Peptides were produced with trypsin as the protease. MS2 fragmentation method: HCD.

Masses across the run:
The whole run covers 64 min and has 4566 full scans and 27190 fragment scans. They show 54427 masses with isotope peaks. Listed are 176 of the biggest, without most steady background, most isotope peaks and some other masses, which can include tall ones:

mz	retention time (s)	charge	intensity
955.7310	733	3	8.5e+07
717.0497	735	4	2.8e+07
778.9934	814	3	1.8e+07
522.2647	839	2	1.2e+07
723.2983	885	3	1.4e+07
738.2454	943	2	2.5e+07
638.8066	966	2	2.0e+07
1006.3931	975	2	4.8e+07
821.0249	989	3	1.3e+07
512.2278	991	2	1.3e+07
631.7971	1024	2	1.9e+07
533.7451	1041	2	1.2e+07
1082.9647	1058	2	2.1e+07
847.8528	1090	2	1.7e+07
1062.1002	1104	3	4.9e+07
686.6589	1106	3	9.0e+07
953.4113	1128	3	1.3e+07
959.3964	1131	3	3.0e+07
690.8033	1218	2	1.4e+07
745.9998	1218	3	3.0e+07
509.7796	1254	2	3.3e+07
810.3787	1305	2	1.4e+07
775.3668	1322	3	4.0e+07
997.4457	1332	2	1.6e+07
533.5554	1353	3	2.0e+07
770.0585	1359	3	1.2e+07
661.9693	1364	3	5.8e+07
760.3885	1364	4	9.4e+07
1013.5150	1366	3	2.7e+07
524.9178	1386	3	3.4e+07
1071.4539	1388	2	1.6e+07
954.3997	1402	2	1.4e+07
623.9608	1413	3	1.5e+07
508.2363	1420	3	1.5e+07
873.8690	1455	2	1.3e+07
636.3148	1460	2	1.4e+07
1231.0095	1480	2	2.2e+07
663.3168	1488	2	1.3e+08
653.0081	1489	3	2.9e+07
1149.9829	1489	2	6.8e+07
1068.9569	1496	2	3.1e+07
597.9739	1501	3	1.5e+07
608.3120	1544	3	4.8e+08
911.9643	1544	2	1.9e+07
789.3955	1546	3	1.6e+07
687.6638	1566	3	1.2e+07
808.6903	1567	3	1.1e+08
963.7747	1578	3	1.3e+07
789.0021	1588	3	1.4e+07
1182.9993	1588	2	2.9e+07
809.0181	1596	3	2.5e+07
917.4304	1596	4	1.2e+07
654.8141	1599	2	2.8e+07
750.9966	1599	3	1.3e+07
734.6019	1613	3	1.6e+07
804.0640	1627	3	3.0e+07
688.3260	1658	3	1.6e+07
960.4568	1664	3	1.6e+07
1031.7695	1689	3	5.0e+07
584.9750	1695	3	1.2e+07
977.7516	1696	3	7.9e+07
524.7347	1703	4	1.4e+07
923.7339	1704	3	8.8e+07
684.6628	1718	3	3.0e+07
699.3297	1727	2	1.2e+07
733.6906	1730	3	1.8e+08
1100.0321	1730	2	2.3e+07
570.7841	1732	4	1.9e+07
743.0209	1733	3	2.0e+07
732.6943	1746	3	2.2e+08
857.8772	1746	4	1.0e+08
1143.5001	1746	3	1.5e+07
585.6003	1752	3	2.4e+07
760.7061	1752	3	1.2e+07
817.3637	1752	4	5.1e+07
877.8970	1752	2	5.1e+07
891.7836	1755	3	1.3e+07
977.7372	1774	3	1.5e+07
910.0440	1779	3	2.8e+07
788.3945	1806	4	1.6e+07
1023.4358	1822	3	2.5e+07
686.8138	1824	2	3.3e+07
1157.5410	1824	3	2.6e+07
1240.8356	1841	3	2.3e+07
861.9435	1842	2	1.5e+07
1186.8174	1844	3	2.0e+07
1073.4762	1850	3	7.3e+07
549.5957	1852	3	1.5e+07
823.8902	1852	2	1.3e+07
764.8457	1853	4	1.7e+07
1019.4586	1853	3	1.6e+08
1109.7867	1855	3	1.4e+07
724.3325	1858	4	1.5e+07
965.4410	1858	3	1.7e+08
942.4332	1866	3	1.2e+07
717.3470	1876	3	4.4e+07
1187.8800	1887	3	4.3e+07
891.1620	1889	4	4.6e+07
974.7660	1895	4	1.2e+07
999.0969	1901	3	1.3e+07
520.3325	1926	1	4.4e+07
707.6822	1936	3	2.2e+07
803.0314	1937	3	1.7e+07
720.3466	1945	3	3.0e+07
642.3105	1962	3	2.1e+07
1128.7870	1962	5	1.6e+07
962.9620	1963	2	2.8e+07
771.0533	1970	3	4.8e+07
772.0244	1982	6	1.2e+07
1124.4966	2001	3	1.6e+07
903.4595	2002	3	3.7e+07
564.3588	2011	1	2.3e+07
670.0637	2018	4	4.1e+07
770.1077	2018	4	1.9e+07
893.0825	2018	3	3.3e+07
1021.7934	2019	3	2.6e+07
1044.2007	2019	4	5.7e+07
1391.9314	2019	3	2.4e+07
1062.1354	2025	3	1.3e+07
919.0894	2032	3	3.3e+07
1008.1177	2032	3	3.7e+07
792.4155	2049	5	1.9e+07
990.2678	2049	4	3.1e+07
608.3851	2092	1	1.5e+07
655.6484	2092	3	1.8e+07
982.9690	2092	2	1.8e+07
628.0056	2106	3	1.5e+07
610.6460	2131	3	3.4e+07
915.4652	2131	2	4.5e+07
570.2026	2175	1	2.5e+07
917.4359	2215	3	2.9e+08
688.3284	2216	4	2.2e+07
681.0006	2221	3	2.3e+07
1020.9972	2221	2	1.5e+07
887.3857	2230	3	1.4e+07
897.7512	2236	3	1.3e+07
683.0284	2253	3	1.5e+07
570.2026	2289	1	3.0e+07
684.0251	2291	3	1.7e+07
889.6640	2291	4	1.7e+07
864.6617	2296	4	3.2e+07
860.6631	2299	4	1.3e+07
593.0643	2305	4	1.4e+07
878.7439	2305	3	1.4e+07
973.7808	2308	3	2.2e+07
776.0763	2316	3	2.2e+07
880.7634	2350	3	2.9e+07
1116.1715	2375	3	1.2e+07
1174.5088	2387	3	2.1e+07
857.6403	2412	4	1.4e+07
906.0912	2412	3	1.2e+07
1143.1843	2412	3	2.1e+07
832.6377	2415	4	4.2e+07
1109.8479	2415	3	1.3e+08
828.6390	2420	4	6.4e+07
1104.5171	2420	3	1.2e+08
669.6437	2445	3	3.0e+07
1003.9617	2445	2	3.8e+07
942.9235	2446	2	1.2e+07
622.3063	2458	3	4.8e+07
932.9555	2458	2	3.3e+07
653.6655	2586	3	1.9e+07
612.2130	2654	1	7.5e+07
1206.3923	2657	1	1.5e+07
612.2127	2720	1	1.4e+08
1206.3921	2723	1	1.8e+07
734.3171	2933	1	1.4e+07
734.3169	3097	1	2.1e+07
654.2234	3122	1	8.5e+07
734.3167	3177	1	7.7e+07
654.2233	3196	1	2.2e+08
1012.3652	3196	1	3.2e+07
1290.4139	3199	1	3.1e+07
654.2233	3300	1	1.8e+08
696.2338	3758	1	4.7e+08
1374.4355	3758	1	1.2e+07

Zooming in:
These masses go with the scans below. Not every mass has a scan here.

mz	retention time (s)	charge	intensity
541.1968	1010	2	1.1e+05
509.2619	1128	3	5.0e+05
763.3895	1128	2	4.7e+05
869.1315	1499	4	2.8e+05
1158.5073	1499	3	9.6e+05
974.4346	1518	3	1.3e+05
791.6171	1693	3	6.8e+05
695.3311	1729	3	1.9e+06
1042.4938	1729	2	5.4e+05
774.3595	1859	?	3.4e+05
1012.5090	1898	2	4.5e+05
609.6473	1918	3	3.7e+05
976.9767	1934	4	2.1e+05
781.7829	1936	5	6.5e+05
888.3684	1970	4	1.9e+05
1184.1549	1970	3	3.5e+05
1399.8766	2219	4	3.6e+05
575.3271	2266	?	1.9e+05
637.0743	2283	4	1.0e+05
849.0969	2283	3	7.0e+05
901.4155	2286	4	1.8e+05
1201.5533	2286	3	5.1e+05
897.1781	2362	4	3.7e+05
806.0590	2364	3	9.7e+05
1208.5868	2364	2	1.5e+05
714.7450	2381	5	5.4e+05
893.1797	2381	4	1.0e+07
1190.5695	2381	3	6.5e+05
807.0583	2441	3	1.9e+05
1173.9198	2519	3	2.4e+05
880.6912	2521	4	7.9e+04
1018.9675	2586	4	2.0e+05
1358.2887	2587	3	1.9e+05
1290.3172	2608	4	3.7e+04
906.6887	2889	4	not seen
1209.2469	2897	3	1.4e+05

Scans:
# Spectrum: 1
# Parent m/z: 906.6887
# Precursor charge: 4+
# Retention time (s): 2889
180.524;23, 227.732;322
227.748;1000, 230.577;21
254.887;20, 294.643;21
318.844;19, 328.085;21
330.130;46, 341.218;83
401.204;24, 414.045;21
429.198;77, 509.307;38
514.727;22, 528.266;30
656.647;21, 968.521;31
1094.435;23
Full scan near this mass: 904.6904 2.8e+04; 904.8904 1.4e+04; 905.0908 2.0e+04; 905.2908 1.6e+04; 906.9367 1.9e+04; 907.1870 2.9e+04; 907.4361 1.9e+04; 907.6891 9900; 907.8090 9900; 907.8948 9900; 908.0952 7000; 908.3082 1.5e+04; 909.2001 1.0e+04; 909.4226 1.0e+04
First choice: AEEVVPPAMYQFSQYVC(cam)QQTGLEMSQLPAPPK [tentative]
Annotation: 341.218 y3, 509.307 y5, 968.521 y9, 330.130 b3, 429.198 b4, 528.266 b5, 401.204 a4

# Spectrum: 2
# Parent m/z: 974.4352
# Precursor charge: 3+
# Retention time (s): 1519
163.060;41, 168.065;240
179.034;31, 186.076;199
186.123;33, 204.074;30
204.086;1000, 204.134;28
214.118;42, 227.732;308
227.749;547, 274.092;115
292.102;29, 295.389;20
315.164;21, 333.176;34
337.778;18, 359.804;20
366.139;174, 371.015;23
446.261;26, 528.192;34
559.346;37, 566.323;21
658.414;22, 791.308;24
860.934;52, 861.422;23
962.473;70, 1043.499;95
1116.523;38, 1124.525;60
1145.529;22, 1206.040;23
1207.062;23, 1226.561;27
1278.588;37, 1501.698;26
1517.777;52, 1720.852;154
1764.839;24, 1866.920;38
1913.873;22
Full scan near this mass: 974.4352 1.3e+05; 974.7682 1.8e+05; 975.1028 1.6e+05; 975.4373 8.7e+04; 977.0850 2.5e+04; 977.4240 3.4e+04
First choice: NVETNNSTVLIEGK carrying about 1404 Da of N-glycan of unsettled composition [fairly confident]
Annotation: 204.134 y2, 333.176 y3, 446.261 y4, 559.346 y5, 658.414 y6, 214.118 b2, 186.123 a2, 315.164 a3, 168.065 HexNAc-2H2O oxonium, 186.076 HexNAc-H2O oxonium, 204.086 HexNAc oxonium, 366.139 HexHexNAc oxonium, 528.192 Hex2HexNAc oxonium, 860.934 Y1^2, 962.473 Y2^2, 1043.499 Y3^2, 1124.525 Y4^2, 1517.777 Y0, 1720.852 Y1, 1866.920 Y1+Fuc

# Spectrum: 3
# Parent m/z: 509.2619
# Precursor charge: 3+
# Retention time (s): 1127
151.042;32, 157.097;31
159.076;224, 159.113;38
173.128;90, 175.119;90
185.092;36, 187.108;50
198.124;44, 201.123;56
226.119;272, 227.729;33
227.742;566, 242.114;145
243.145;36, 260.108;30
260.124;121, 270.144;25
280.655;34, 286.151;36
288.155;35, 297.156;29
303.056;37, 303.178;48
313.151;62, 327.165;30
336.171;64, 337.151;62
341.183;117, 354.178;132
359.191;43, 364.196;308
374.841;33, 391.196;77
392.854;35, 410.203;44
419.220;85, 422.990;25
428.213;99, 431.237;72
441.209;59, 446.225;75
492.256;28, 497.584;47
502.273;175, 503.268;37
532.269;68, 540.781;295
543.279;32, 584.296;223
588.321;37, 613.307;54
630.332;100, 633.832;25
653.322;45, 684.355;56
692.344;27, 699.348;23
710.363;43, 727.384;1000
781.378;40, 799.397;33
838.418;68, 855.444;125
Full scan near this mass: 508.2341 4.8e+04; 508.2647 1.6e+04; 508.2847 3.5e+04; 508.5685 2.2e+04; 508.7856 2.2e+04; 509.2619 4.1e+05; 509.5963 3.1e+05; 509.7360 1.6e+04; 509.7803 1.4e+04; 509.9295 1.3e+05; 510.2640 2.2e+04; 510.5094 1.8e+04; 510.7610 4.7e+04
First choice: SATVSPQQPQAQQR [confident]
Annotation: 175.119 y1, 303.178 y2, 431.237 y3, 502.273 y4, 630.332 y5, 727.384 y6, 364.196 y6^2, 855.444 y7, 492.256 y8^2, 540.781 y9^2, 584.296 y10^2, 633.832 y11^2, 684.355 y12^2, 159.076 b2, 260.124 b3, 359.191 b4, 446.225 b5, 543.279 b6, 799.397 b8, 286.151 y2-17, 613.307 y5-17, 710.363 y6-17, 838.418 y7-17, 532.269 y9-17^2, 242.114 b3-18, 341.183 b4-18, 428.213 b5-18, 653.322 b7-18, 781.378 b8-18, 157.097 int SP-28, 159.113 int VS-28, 173.128 int TV-28, 185.092 int SP, 187.108 int VS, 198.124 int PQ-28, 201.123 int TV, 226.119 int PQ, 270.144 int TVS-18, 288.155 int TVS, 297.156 int PQA, 313.151 int SPQ, 354.178 int PQQ, 441.209 int SPQQ

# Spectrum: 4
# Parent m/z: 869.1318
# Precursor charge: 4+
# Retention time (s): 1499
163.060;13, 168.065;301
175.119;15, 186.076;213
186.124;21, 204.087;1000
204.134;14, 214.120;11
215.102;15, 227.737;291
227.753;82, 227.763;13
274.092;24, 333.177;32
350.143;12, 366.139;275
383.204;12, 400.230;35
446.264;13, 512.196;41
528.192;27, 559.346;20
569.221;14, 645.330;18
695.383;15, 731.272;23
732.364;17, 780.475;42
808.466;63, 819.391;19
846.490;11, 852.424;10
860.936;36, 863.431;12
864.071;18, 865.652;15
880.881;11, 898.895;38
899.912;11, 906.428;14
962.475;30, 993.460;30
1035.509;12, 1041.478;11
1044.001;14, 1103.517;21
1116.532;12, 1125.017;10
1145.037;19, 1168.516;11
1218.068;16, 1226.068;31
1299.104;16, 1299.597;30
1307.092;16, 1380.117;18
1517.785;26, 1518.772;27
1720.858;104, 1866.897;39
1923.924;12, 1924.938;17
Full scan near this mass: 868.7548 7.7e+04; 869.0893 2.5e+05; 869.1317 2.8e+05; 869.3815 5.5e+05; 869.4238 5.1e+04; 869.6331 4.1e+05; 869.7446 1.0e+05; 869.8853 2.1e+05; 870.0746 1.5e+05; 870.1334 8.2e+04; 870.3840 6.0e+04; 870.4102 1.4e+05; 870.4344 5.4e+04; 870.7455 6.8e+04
First choice: NVETNNSTVLIEGK carrying about 1956 Da of N-glycan of unsettled composition [fairly confident]
Annotation: 204.134 y2, 333.177 y3, 446.264 y4, 559.346 y5, 846.490 y8, 214.120 b2, 186.124 a2, 168.065 HexNAc-2H2O oxonium, 186.076 HexNAc-H2O oxonium, 204.087 HexNAc oxonium, 366.139 HexHexNAc oxonium, 512.196 HexHexNAcFuc oxonium, 528.192 Hex2HexNAc oxonium, 860.936 Y1^2, 962.475 Y2^2, 1035.509 Y2+Fuc^2, 1517.785 Y0, 1720.858 Y1, 1866.897 Y1+Fuc, 1923.924 Y2, 1924.938 Y2+i

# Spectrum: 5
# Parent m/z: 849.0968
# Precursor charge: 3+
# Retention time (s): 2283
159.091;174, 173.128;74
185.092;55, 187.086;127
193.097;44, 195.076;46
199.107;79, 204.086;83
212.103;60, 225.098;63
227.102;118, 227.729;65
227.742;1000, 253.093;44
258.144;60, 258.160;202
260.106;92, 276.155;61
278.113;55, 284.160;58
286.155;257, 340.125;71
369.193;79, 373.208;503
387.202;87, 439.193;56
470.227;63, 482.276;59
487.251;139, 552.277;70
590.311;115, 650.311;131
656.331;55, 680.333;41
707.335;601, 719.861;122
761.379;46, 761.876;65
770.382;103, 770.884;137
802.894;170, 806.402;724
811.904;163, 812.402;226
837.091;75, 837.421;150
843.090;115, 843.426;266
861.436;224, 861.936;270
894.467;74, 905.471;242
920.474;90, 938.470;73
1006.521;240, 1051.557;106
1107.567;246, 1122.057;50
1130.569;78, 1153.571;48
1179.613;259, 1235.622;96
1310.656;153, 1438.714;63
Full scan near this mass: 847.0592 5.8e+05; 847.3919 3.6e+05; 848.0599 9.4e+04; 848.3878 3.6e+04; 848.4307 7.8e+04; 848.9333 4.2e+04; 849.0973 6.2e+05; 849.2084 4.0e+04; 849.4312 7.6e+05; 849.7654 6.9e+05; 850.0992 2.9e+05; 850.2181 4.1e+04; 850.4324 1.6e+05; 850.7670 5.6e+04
First choice: VWTIVSHDLQMQTTVVGYNPEK [confident]
Annotation: 276.155 y2, 373.208 y3, 487.251 y4, 650.311 y5, 707.335 y6, 806.402 y7, 905.471 y8, 1006.521 y9, 1107.567 y10, 1235.622 y11, 1130.569 y20^2, 286.155 b2, 387.202 b3, 938.470 b8, 1051.557 b9, 1179.613 b10, 590.311 b10^2, 1310.656 b11, 1438.714 b12, 719.861 b12^2, 770.382 b13^2, 258.144 y2-18, 470.227 y4-17, 1122.057 y20-17^2, 369.193 b3-18, 482.276 b4-18, 761.379 b13-18^2, 761.876 b13-17^2, 811.904 b14-18^2, 812.402 b14-17^2, 861.436 b15-18^2, 258.160 a2, 843.090 parent-18^3, 843.426 parent-17^3, 199.107 int PE-28, 212.103 int NP, 225.098 int SH, 227.102 int PE, 253.093 int HD, 260.106 int QM, 278.113 int YN, 340.125 int SHD, 439.193 int VSHD, 159.091 imm. W, 770.884 b13^2+i, 861.936 b15-18^2+i

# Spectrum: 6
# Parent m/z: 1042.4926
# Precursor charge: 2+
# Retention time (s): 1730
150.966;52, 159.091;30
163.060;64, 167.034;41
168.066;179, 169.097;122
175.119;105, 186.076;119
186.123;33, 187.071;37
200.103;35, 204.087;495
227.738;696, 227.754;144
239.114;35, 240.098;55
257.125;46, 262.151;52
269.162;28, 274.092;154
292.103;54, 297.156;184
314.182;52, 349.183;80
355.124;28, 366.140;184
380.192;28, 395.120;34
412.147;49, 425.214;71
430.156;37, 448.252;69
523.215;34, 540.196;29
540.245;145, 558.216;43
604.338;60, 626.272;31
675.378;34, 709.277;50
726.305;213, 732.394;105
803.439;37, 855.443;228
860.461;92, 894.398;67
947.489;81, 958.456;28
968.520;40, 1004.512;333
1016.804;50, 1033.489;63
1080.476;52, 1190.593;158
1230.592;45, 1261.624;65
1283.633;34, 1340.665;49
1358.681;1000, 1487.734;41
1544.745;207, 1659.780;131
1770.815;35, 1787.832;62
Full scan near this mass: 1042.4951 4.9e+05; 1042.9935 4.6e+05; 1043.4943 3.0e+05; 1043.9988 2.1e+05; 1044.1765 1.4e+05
First choice: PAQQDGEPAWGSGAGAGVVSSR [confident]
Annotation: 175.119 y1, 262.151 y2, 349.183 y3, 448.252 y4, 604.338 y6, 675.378 y7, 732.394 y8, 803.439 y9, 860.461 y10, 947.489 y11, 1004.512 y12, 1190.593 y13, 1261.624 y14, 1358.681 y15, 1487.734 y16, 1544.745 y17, 1659.780 y18, 1787.832 y19, 958.456 y20^2, 169.097 b2, 297.156 b3, 425.214 b4, 540.245 b5, 726.305 b7, 894.398 b9, 1080.476 b10, 1340.665 y15-18, 1770.815 y19-17, 523.215 b5-17, 709.277 b7-17, 269.162 a3, 1033.489 parent-18^2, 187.071 int GE, 200.103 int AQ, 257.125 int QQ, 430.156 int QDGE, 159.091 imm. W

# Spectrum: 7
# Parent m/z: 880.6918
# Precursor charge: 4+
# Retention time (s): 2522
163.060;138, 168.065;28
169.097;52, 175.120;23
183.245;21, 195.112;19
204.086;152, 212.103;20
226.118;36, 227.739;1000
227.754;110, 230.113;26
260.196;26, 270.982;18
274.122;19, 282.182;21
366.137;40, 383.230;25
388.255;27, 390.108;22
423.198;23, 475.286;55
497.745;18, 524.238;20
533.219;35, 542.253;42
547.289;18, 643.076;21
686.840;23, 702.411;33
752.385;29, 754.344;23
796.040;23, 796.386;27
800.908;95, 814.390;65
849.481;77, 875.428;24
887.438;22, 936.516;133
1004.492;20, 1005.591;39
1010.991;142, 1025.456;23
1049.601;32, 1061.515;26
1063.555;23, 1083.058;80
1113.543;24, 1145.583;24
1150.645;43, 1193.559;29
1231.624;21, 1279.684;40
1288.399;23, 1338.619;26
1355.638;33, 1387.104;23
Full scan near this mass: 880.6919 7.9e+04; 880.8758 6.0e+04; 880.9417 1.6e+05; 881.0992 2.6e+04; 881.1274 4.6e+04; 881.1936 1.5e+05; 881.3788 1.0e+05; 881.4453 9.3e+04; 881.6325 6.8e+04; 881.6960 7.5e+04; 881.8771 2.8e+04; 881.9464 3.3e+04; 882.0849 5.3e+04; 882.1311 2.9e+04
First choice: DSTQTPAITPQSQPAATNSSASVETLSFNLSGALK [fairly confident]
Annotation: 260.196 y2, 388.255 y4, 475.286 y5, 702.411 y7, 849.481 y8, 936.516 y9, 1049.601 y10, 1150.645 y11, 1279.684 y12, 1083.058 y22^2, 533.219 b5, 814.390 b8, 1355.638 b13, 796.386 b8-18, 1338.619 b13-17, 282.182 int PAI, 383.230 int TPAI, 542.253 int PAATNS

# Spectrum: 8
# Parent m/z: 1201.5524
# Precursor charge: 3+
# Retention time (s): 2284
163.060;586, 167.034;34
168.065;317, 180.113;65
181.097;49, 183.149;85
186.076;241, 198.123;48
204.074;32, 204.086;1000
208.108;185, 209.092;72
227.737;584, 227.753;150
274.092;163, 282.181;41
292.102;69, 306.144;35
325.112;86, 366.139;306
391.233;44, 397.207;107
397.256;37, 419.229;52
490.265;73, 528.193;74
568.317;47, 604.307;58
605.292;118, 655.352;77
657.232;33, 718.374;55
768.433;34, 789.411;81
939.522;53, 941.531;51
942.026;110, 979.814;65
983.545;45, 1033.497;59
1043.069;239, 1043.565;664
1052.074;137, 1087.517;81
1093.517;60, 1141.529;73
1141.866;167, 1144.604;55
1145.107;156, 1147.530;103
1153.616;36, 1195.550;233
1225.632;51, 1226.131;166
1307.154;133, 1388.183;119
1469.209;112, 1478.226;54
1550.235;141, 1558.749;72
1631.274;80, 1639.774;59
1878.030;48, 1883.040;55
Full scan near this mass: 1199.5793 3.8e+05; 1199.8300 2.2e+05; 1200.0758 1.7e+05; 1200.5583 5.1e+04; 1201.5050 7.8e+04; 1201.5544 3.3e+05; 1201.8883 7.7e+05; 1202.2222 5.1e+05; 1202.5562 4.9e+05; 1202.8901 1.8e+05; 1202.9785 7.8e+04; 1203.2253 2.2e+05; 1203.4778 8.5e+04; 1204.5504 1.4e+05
First choice: QPPLADLAVLNLSGNHLK carrying about 1703 Da of N-glycan of unsettled composition [fairly confident]
Annotation: 397.256 y3, 568.317 y5, 655.352 y6, 768.433 y7, 208.108 b2-18, 209.092 b2-17, 306.144 b3-17, 419.229 b4-17, 490.265 b5-17, 604.307 b6-18, 605.292 b6-17, 718.374 b7-17, 789.411 b8-17, 198.123 a2, 168.065 HexNAc-2H2O oxonium, 186.076 HexNAc-H2O oxonium, 204.086 HexNAc oxonium, 366.139 HexHexNAc oxonium, 528.193 Hex2HexNAc oxonium, 1052.074 Y1^2, 1153.616 Y2^2, 282.181 int PLA, 397.207 int PLAD

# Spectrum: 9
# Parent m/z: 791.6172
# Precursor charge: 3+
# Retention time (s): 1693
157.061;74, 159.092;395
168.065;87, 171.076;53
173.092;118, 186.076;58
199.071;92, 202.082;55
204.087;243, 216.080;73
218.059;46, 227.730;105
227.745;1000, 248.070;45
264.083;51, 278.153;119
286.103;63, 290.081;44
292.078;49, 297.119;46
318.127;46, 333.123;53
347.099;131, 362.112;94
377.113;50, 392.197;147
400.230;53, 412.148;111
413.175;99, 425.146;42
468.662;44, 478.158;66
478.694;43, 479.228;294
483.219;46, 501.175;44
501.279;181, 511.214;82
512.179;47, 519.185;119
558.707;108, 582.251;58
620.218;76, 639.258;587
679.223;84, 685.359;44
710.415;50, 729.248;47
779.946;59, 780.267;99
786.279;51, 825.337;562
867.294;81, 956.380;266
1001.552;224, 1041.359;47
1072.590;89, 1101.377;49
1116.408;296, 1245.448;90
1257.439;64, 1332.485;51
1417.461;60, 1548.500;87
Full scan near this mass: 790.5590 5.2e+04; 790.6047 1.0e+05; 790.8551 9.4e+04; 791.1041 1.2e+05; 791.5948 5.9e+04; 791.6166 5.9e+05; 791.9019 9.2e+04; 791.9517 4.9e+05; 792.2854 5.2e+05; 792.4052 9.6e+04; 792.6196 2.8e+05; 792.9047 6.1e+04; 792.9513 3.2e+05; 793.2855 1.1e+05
First choice: TAC(cam)GEC(cam)TSSSSEC(cam)MWC(cam)SNMK [confident]
Annotation: 278.153 y2, 392.197 y3, 479.228 y4, 639.258 y5, 825.337 y6, 413.175 y6^2, 956.380 y7, 478.694 y7^2, 1116.408 y8, 558.707 y8^2, 1245.448 y9, 1332.485 y10, 173.092 b2, 333.123 b3, 519.185 b5, 679.223 b6, 780.267 b7, 867.294 b8, 1041.359 b10, 1257.439 b12, 1417.461 b13, 1548.500 b14, 501.175 b5-18, 202.082 int SN, 218.059 int C(cam)G, 248.070 int C(cam)S, 264.083 int C(cam)M-28, 290.081 int EC(cam), 292.078 int C(cam)M, 318.127 int MW, 347.099 int C(cam)GE, 362.112 int C(cam)SN, 377.113 int SEC(cam), 478.158 int C(cam)MW, 159.092 imm. W

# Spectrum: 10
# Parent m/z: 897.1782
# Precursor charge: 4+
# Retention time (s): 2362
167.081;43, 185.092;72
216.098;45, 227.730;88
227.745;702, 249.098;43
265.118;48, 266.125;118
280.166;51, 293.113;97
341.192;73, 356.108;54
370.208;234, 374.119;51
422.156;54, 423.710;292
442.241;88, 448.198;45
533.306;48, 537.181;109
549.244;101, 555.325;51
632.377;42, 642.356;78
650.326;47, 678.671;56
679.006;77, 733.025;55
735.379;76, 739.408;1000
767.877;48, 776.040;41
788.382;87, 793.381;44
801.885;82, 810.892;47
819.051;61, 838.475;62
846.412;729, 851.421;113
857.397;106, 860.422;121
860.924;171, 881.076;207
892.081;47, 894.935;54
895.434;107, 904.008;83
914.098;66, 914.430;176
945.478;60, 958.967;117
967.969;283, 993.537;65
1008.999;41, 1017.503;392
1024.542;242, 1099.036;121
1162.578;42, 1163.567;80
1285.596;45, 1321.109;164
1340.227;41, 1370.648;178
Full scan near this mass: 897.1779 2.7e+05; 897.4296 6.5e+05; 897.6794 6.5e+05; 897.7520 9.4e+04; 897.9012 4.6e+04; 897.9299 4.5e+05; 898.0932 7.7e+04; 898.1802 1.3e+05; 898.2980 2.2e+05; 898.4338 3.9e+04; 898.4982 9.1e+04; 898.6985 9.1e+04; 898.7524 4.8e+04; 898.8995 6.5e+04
First choice: HQQLLDLAQDHFSSVSQVYEEDAVPSITP(ox)C(cam)R [leaning]
Annotation: 448.198 y3, 549.244 y4, 846.412 y7, 423.710 y7^2, 945.478 y8, 266.125 b2, 735.379 b6, 1162.578 b10, 650.326 b11^2, 810.892 b14^2, 860.422 b15^2, 967.969 b17^2, 1017.503 b18^2, 678.671 b18^3, 1099.036 b19^2, 733.025 b19^3, 1163.567 b20^2, 776.040 b20^3, 819.051 b21^3, 1285.596 b22^2, 857.397 b22^3, 1321.109 b23^2, 881.076 b23^3, 1370.648 b24^2, 914.098 b24^3, 249.098 b2-17, 801.885 b14-18^2, 851.421 b15-18^2, 894.935 b16-18^2, 895.434 b16-17^2, 958.967 b17-18^2, 1008.999 b18-17^2, 167.081 int PS-18, 185.092 int PS, 216.098 int SQ, 265.118 int YE-28, 293.113 int YE, 356.108 int EED-18, 370.208 int QQL, 374.119 int EED, 422.156 int YEE, 537.181 int YEED, 679.006 b18^3+i, 860.924 b15^2+i, 914.430 b24^3+i

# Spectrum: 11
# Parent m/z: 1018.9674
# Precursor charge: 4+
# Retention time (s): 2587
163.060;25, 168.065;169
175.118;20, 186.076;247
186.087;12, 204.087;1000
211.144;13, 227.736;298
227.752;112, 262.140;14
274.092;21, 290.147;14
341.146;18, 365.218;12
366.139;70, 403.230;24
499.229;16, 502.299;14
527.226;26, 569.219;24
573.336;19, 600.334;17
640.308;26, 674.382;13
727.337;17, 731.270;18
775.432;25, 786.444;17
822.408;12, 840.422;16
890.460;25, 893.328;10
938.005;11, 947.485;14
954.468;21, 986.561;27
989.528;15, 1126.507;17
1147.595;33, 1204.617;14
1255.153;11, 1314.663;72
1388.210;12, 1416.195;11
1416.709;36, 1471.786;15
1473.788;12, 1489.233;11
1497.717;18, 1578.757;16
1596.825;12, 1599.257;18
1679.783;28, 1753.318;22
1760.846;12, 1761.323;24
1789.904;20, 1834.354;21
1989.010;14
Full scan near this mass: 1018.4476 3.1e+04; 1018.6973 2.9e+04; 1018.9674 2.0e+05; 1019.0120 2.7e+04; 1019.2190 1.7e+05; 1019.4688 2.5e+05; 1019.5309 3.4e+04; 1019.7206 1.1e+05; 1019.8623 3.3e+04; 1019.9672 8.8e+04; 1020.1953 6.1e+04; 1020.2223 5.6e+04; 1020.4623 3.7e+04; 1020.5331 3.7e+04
First choice: DPAGWLSINPINGTVDTTAVLDR, glycosylated (about 1648 Da of glycan, composition uncertain) [fairly confident]
Annotation: 175.118 y1, 290.147 y2, 403.230 y3, 502.299 y4, 573.336 y5, 674.382 y6, 775.432 y7, 890.460 y8, 989.528 y9, 1147.595 y11, 1471.786 y14, 341.146 b4, 527.226 b5, 640.308 b6, 727.337 b7, 840.422 b8, 954.468 b9, 822.408 b8-18, 499.229 a5, 168.065 HexNAc-2H2O oxonium, 186.076 HexNAc-H2O oxonium, 204.087 HexNAc oxonium, 366.139 HexHexNAc oxonium, 1314.663 Y1^2, 1416.195 Y2^2, 1489.233 Y2+Fuc^2, 211.144 int PI, 1416.709 Y2^2+i

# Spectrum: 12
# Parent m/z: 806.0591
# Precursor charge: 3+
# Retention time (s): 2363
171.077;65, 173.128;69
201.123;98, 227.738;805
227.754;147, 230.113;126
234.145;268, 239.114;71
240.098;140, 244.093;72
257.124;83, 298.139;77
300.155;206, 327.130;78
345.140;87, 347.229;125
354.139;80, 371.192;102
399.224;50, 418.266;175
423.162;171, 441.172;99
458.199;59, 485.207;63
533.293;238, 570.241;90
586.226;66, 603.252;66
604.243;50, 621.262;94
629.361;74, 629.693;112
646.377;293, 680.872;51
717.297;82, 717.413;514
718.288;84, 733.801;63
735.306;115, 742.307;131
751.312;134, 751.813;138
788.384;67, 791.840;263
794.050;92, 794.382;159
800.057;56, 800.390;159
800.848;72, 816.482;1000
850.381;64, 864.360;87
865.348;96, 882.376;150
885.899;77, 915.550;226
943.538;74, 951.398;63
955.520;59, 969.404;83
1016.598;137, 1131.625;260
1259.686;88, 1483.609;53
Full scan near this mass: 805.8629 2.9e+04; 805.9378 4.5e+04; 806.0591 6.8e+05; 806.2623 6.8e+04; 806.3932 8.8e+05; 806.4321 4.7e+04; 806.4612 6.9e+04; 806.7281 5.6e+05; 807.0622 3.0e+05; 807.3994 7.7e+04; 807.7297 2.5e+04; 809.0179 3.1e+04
First choice: QQNSYGGFSSTQDTVVALDALSK [confident]
Annotation: 234.145 y2, 347.229 y3, 418.266 y4, 533.293 y5, 646.377 y6, 717.413 y7, 816.482 y8, 915.550 y9, 1016.598 y10, 1131.625 y11, 1259.686 y12, 680.872 y13^2, 257.124 b2, 458.199 b4, 621.262 b5, 735.306 b7, 882.376 b8, 969.404 b9, 201.123 y4-17^2, 239.114 b2-18, 240.098 b2-17, 354.139 b3-17, 441.172 b4-17, 603.252 b5-18, 717.297 b7-18, 864.360 b8-18, 865.348 b8-17, 951.398 b9-18, 1483.609 b14-18, 800.057 parent-18^3, 800.390 parent-17^3, 230.113 int TQ, 244.093 int QD, 300.155 int ALD, 327.130 int TQD-18, 345.140 int TQD, 371.192 int ALDA, 399.224 int VALD

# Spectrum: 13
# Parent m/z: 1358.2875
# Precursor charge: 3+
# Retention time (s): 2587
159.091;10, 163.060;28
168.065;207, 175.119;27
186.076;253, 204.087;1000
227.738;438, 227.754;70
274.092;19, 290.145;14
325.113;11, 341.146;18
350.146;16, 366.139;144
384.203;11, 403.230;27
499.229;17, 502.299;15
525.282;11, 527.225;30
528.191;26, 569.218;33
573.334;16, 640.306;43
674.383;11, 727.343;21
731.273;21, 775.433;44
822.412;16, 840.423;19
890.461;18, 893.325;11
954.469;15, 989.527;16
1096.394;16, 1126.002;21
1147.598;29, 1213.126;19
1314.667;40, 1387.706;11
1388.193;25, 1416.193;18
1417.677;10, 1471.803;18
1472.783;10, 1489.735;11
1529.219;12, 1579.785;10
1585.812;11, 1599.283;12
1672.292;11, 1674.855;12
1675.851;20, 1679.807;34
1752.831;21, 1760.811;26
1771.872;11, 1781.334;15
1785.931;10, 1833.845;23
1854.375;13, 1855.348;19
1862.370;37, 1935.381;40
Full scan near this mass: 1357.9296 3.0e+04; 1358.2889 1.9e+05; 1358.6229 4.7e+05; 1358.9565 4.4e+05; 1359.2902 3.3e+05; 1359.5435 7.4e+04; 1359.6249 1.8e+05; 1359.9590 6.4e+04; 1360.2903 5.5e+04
First choice: DPAGWLSINPINGTVDTTAVLDR, glycosylated (about 1648 Da of glycan, composition uncertain) [fairly confident]
Annotation: 175.119 y1, 290.145 y2, 403.230 y3, 502.299 y4, 573.334 y5, 674.383 y6, 775.433 y7, 890.461 y8, 989.527 y9, 1147.598 y11, 1585.812 y15, 1785.931 y17, 341.146 b4, 527.225 b5, 640.306 b6, 727.343 b7, 840.423 b8, 954.469 b9, 822.412 b8-18, 499.229 a5, 168.065 HexNAc-2H2O oxonium, 186.076 HexNAc-H2O oxonium, 204.087 HexNAc oxonium, 366.139 HexHexNAc oxonium, 528.191 Hex2HexNAc oxonium, 1213.126 Y0^2, 1314.667 Y1^2, 1387.706 Y1+Fuc^2, 1416.193 Y2^2, 525.282 int PAGWL, 159.091 imm. W

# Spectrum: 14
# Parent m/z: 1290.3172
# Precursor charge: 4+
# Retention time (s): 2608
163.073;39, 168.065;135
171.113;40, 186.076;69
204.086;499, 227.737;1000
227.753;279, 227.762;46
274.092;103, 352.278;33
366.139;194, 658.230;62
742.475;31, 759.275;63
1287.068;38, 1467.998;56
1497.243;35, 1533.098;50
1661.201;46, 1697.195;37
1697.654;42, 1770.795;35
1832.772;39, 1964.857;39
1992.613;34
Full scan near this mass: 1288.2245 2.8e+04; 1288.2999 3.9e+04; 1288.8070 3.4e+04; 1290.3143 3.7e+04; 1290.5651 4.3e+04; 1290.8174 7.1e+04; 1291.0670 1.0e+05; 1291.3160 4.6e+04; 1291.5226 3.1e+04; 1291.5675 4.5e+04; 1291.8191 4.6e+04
First choice: unassigned

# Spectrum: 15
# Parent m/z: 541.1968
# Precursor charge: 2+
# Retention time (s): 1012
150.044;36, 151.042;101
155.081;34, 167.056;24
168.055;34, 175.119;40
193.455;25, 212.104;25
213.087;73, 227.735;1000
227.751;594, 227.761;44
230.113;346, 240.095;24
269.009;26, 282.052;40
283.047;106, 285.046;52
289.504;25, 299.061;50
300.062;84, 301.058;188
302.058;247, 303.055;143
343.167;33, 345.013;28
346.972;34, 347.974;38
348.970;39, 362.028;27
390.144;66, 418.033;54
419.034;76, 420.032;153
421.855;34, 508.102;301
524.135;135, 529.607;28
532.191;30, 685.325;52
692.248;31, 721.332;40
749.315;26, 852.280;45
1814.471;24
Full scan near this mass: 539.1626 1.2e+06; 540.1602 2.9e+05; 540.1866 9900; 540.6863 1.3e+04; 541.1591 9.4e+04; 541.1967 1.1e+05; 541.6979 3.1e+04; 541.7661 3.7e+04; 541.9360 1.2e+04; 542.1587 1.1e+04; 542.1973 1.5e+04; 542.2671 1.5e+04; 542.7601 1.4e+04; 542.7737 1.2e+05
First choice: MNC(cam)GTQC(cam)PN [tentative]
Annotation: 230.113 y2, 390.144 y3, 692.248 b6, 852.280 b7, 212.104 y2-18, 213.087 y2-17, 532.191 parent-18^2

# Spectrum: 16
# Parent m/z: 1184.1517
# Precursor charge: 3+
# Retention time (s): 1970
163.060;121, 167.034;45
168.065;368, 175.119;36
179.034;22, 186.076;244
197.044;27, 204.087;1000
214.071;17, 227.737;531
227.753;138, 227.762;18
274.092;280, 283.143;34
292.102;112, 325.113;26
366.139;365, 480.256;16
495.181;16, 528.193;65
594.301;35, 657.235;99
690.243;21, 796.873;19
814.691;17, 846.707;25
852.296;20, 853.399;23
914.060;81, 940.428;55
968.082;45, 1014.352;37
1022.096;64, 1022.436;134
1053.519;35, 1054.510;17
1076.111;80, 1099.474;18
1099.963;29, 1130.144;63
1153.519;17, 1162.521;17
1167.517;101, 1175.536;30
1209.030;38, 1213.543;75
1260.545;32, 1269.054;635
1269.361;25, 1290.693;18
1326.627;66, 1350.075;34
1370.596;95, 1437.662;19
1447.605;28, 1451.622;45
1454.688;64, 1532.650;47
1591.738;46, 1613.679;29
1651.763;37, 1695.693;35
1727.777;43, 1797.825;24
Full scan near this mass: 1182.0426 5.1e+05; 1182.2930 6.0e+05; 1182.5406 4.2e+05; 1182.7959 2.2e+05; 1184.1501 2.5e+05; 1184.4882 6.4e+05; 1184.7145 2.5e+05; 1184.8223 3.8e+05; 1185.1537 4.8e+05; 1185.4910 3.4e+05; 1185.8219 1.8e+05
First choice: FYNC(cam)SAHQLC(cam)LSC(cam)VNSAFR with an N-glycan of about 1216 Da, composition not settled [fairly confident]
Annotation: 175.119 y1, 480.256 y4, 594.301 y5, 853.399 y7, 940.428 y8, 1053.519 y9, 1213.543 y10, 1326.627 y11, 1454.688 y12, 1591.738 y13, 1437.662 y12-17, 283.143 a2, 168.065 HexNAc-2H2O oxonium, 186.076 HexNAc-H2O oxonium, 204.087 HexNAc oxonium, 366.139 HexHexNAc oxonium, 528.193 Hex2HexNAc oxonium, 914.060 Y2^3, 968.082 Y3^3, 1022.096 Y4^3, 1076.111 Y5^3, 1167.517 Y0^2, 1269.054 Y1^2, 1370.596 Y2^2, 1451.622 Y3^2, 1532.650 Y4^2, 1613.679 Y5^2, 1022.436 Y4^3+i

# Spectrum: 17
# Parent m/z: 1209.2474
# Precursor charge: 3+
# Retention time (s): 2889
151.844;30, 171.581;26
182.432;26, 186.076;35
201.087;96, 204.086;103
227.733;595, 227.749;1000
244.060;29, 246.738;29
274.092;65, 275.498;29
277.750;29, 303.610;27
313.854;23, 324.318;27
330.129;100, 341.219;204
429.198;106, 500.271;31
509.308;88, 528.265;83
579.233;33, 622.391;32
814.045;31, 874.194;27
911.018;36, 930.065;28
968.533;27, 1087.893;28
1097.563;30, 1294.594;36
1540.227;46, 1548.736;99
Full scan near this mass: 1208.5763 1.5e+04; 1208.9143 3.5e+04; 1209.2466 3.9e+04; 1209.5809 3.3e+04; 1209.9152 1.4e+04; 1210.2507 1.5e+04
First choice: AEEVVPPAMYQFSQYVC(cam)QQTGLEMSQLPAPPK with an M+2 precursor [fairly confident]
Annotation: 341.219 y3, 509.308 y5, 622.391 y6, 1097.563 y10, 1548.736 y27^2, 201.087 b2, 330.129 b3, 429.198 b4, 528.265 b5, 1540.227 y27-17^2, 500.271 a5

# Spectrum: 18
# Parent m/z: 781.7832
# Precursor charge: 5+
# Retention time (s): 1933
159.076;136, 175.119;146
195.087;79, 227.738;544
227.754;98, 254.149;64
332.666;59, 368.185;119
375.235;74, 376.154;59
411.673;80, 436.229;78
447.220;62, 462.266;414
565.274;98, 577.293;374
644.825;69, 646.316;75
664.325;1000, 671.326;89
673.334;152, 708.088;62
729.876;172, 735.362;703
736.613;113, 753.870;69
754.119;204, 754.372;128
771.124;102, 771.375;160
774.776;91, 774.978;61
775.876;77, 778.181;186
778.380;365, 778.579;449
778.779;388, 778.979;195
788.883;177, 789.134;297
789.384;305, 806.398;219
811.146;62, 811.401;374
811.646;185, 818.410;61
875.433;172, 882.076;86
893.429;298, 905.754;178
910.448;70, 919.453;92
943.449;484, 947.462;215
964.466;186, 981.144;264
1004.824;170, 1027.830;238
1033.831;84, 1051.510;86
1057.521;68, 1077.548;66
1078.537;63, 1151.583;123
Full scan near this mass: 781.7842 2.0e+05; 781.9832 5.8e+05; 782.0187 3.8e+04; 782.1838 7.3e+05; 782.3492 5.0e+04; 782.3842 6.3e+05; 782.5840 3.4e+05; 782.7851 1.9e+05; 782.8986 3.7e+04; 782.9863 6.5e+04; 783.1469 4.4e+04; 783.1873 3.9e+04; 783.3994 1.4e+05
First choice: LQGHEGPVYAVHGIYQSGPSDGEQHALIASAASDSTVR [confident]
Annotation: 175.119 y1, 375.235 y3, 462.266 y4, 577.293 y5, 664.325 y6, 332.666 y6^2, 735.362 y7, 368.185 y7^2, 806.398 y8, 893.429 y9, 447.220 y9^2, 964.466 y10, 1077.548 y11, 671.326 y20^3, 436.229 b4, 565.274 b5, 818.410 b8, 1151.583 b11, 644.825 b12^2, 673.334 b13^2, 729.876 b14^2, 811.401 b15^2, 875.433 b16^2, 947.462 b18^2, 882.076 b25^3, 905.754 b26^3, 943.449 b27^3, 981.144 b28^3, 1004.824 b29^3, 1033.831 b30^3, 1057.521 b31^3, 646.316 y6-18, 910.448 b17-17^2, 778.181 parent-18^5, 778.380 parent-17^5, 159.076 int AS, 195.087 int GH, 254.149 int GPV, 778.579 parent-17^5+i, 778.779 parent-17^5+2i, 778.979 parent-17^5+3i

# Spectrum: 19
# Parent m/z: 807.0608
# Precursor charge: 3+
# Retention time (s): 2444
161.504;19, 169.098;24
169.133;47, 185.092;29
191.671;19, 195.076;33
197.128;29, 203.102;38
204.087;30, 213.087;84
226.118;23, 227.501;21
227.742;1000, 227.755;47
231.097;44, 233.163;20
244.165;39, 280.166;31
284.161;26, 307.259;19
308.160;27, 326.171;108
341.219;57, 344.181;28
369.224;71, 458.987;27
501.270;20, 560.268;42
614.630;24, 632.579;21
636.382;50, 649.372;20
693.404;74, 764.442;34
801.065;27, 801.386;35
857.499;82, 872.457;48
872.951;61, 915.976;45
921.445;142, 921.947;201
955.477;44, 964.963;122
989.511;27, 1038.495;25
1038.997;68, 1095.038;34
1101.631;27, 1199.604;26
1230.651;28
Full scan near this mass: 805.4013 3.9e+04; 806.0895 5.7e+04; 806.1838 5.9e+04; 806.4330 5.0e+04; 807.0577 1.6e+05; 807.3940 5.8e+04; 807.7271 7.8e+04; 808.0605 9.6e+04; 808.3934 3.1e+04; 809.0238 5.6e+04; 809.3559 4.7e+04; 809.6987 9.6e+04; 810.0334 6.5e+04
First choice: no reliable match

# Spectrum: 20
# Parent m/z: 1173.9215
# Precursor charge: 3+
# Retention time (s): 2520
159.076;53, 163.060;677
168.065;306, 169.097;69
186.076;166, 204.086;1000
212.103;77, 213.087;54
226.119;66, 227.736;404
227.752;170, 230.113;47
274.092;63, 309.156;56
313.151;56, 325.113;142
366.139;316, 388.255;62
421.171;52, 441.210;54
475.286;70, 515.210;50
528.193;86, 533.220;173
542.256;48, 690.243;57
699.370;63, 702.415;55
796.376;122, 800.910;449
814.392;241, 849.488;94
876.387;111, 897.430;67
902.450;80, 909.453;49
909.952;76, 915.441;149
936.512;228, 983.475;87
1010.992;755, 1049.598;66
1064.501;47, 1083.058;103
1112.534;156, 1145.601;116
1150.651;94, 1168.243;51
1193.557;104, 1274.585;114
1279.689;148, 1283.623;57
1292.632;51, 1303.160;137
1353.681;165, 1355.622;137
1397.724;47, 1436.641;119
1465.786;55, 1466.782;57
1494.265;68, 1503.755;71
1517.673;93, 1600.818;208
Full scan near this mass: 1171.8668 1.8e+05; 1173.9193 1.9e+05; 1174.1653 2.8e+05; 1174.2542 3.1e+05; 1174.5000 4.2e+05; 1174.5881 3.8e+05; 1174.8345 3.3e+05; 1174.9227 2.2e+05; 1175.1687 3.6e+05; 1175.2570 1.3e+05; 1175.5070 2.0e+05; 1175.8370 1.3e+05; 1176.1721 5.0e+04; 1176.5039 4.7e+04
The same neutral mass as scan 7, at another charge and at about the same time. Shared peaks include that scan's y5, y7, y8, y9, y10, y11, y12 and y22^2.
First choice: DSTQTPAITPQSQPAATNSSASVETLSFNLSGALK [fairly confident]
Annotation: 388.255 y4, 475.286 y5, 702.415 y7, 849.488 y8, 936.512 y9, 1049.598 y10, 1150.651 y11, 1279.689 y12, 1465.786 y14, 1083.058 y22^2, 1303.160 y26^2, 1353.681 y27^2, 1494.265 y30^2, 533.220 b5, 814.392 b8, 915.441 b9, 515.210 b5-18, 796.376 b8-18, 897.430 b9-18, 1168.243 parent-17^3, 313.151 int PQS, 441.210 int PQSQ, 542.256 int PAATNS, 1466.782 y14+i

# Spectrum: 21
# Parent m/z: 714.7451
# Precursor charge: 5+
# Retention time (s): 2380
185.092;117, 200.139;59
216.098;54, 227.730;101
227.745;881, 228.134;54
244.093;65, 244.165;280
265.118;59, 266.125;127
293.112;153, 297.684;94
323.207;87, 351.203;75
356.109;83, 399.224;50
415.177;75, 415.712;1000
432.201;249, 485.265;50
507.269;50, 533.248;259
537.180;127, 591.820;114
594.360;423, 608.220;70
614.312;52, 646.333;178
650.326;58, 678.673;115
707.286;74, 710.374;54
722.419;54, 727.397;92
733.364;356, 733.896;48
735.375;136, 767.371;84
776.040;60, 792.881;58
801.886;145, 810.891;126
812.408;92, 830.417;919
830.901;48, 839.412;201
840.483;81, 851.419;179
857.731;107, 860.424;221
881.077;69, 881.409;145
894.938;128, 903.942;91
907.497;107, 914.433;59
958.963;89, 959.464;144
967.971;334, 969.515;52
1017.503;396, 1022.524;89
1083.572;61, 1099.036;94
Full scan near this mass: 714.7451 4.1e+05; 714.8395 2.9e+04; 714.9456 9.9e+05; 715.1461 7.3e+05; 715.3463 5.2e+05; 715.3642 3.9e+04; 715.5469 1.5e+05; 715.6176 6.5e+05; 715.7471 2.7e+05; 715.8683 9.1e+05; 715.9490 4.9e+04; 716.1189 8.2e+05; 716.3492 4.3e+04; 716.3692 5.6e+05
First choice: HQQLLDLAQDHFSSVSQVYEEDAVPSITPC(cam)R [confident]
Annotation: 432.201 y3, 533.248 y4, 646.333 y5, 733.364 y6, 830.417 y7, 415.712 y7^2, 266.125 b2, 507.269 b4, 735.375 b6, 650.326 b11^2, 767.371 b13^2, 810.891 b14^2, 860.424 b15^2, 903.942 b16^2, 967.971 b17^2, 1017.503 b18^2, 678.673 b18^3, 1099.036 b19^2, 776.040 b20^3, 881.077 b23^3, 415.177 y3-17, 812.408 y7-18, 801.886 b14-18^2, 851.419 b15-18^2, 894.938 b16-18^2, 958.963 b17-18^2, 959.464 b17-17^2, 185.092 int PS, 216.098 int SQ, 244.093 int QD, 265.118 int YE-28, 293.112 int YE, 399.224 int PSIT, 537.180 int YEED, 881.409 b23^3+i
Probably co-isolated: QVAVSELLENVGQVNEQDGGAQPGPVPK, charge 4, m/z 715.62; its peaks: 228.134 b2, 244.165 y2, 594.360 y6, 614.312 b6, 722.419 y7, 727.397 b7, 840.483 b8, 907.497 y10, 1022.524 y11, 1083.572 b10

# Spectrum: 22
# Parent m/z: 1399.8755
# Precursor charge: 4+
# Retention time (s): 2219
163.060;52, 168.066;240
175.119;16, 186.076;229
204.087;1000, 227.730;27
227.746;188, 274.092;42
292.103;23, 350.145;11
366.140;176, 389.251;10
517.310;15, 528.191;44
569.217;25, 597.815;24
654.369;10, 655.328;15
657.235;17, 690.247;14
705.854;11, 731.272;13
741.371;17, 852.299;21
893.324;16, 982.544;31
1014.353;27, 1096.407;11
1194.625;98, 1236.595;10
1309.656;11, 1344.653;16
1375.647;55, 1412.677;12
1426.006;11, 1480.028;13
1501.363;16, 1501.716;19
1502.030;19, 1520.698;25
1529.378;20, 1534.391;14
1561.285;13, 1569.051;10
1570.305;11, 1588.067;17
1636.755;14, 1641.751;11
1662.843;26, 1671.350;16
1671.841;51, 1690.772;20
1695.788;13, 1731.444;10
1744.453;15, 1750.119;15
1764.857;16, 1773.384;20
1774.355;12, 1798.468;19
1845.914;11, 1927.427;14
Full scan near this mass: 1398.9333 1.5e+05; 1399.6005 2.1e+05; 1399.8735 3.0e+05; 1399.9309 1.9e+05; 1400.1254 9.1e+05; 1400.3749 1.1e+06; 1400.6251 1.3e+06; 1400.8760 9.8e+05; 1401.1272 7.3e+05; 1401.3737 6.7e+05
First choice: QEDLSVGSVLLTVNATDPDSLQHQTIR, glycosylated (about 2659 Da of glycan, composition uncertain), taking the precursor as the M+1 isotope peak [fairly confident]
Annotation: 175.119 y1, 389.251 y3, 517.310 y4, 654.369 y5, 982.544 y8, 1194.625 y10, 597.815 y10^2, 1309.656 y11, 655.328 y11^2, 705.854 y12^2, 741.371 y13^2, 168.066 HexNAc-2H2O oxonium, 186.076 HexNAc-H2O oxonium, 204.087 HexNAc oxonium, 274.092 NeuAc-H2O oxonium, 292.103 NeuAc oxonium, 366.140 HexHexNAc oxonium, 528.191 Hex2HexNAc oxonium, 657.235 HexHexNAcNeuAc oxonium, 1570.305 Y1^2, 1671.841 Y2^2

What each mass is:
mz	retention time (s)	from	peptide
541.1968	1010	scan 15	MNC(cam)GTQC(cam)PN (only a guess)
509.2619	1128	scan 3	SATVSPQQPQAQQR
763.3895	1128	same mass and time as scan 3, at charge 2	SATVSPQQPQAQQR
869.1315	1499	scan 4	NVETNNSTVLIEGK carrying about 1956 Da of N-glycan of unsettled composition
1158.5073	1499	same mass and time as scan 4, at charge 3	NVETNNSTVLIEGK, glycosylated (about 1956 Da of glycan, composition uncertain)
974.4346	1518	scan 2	NVETNNSTVLIEGK with an N-glycan of about 1404 Da, composition not settled
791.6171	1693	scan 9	TAC(cam)GEC(cam)TSSSSEC(cam)MWC(cam)SNMK
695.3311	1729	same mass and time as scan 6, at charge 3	PAQQDGEPAWGSGAGAGVVSSR
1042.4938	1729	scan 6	PAQQDGEPAWGSGAGAGVVSSR
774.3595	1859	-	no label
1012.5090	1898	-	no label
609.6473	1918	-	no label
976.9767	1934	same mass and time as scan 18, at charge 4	LQGHEGPVYAVHGIYQSGPSDGEQHALIASAASDSTVR
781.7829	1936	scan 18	LQGHEGPVYAVHGIYQSGPSDGEQHALIASAASDSTVR
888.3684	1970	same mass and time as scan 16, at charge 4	FYNC(cam)SAHQLC(cam)LSC(cam)VNSAFR plus an N-glycan near 1216 Da; its composition is open
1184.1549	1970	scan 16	FYNC(cam)SAHQLC(cam)LSC(cam)VNSAFR, glycosylated (about 1216 Da of glycan, composition uncertain)
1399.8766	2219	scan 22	QEDLSVGSVLLTVNATDPDSLQHQTIR, glycosylated (about 2659 Da of glycan, composition uncertain), taking the precursor as the M+1 isotope peak
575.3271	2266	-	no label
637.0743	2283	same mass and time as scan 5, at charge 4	VWTIVSHDLQMQTTVVGYNPEK
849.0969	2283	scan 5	VWTIVSHDLQMQTTVVGYNPEK
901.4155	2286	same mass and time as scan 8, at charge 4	QPPLADLAVLNLSGNHLK with an N-glycan of about 1703 Da, composition not settled
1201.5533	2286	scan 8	QPPLADLAVLNLSGNHLK, glycosylated (about 1703 Da of glycan, composition uncertain)
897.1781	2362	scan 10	HQQLLDLAQDHFSSVSQVYEEDAVPSITP(ox)C(cam)R (uncertain)
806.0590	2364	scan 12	QQNSYGGFSSTQDTVVALDALSK
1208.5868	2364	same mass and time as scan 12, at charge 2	QQNSYGGFSSTQDTVVALDALSK
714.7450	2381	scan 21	HQQLLDLAQDHFSSVSQVYEEDAVPSITPC(cam)R
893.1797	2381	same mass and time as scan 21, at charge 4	HQQLLDLAQDHFSSVSQVYEEDAVPSITPC(cam)R
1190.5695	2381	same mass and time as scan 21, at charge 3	HQQLLDLAQDHFSSVSQVYEEDAVPSITPC(cam)R
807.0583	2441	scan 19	no label
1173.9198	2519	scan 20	DSTQTPAITPQSQPAATNSSASVETLSFNLSGALK
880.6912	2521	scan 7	DSTQTPAITPQSQPAATNSSASVETLSFNLSGALK
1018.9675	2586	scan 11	DPAGWLSINPINGTVDTTAVLDR, glycosylated (about 1648 Da of glycan, composition uncertain)
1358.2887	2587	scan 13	DPAGWLSINPINGTVDTTAVLDR, glycosylated (about 1648 Da of glycan, composition uncertain)
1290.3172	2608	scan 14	no label
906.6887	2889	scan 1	AEEVVPPAMYQFSQYVC(cam)QQTGLEMSQLPAPPK (uncertain)
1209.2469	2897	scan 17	AEEVVPPAMYQFSQYVC(cam)QQTGLEMSQLPAPPK with an M+2 precursor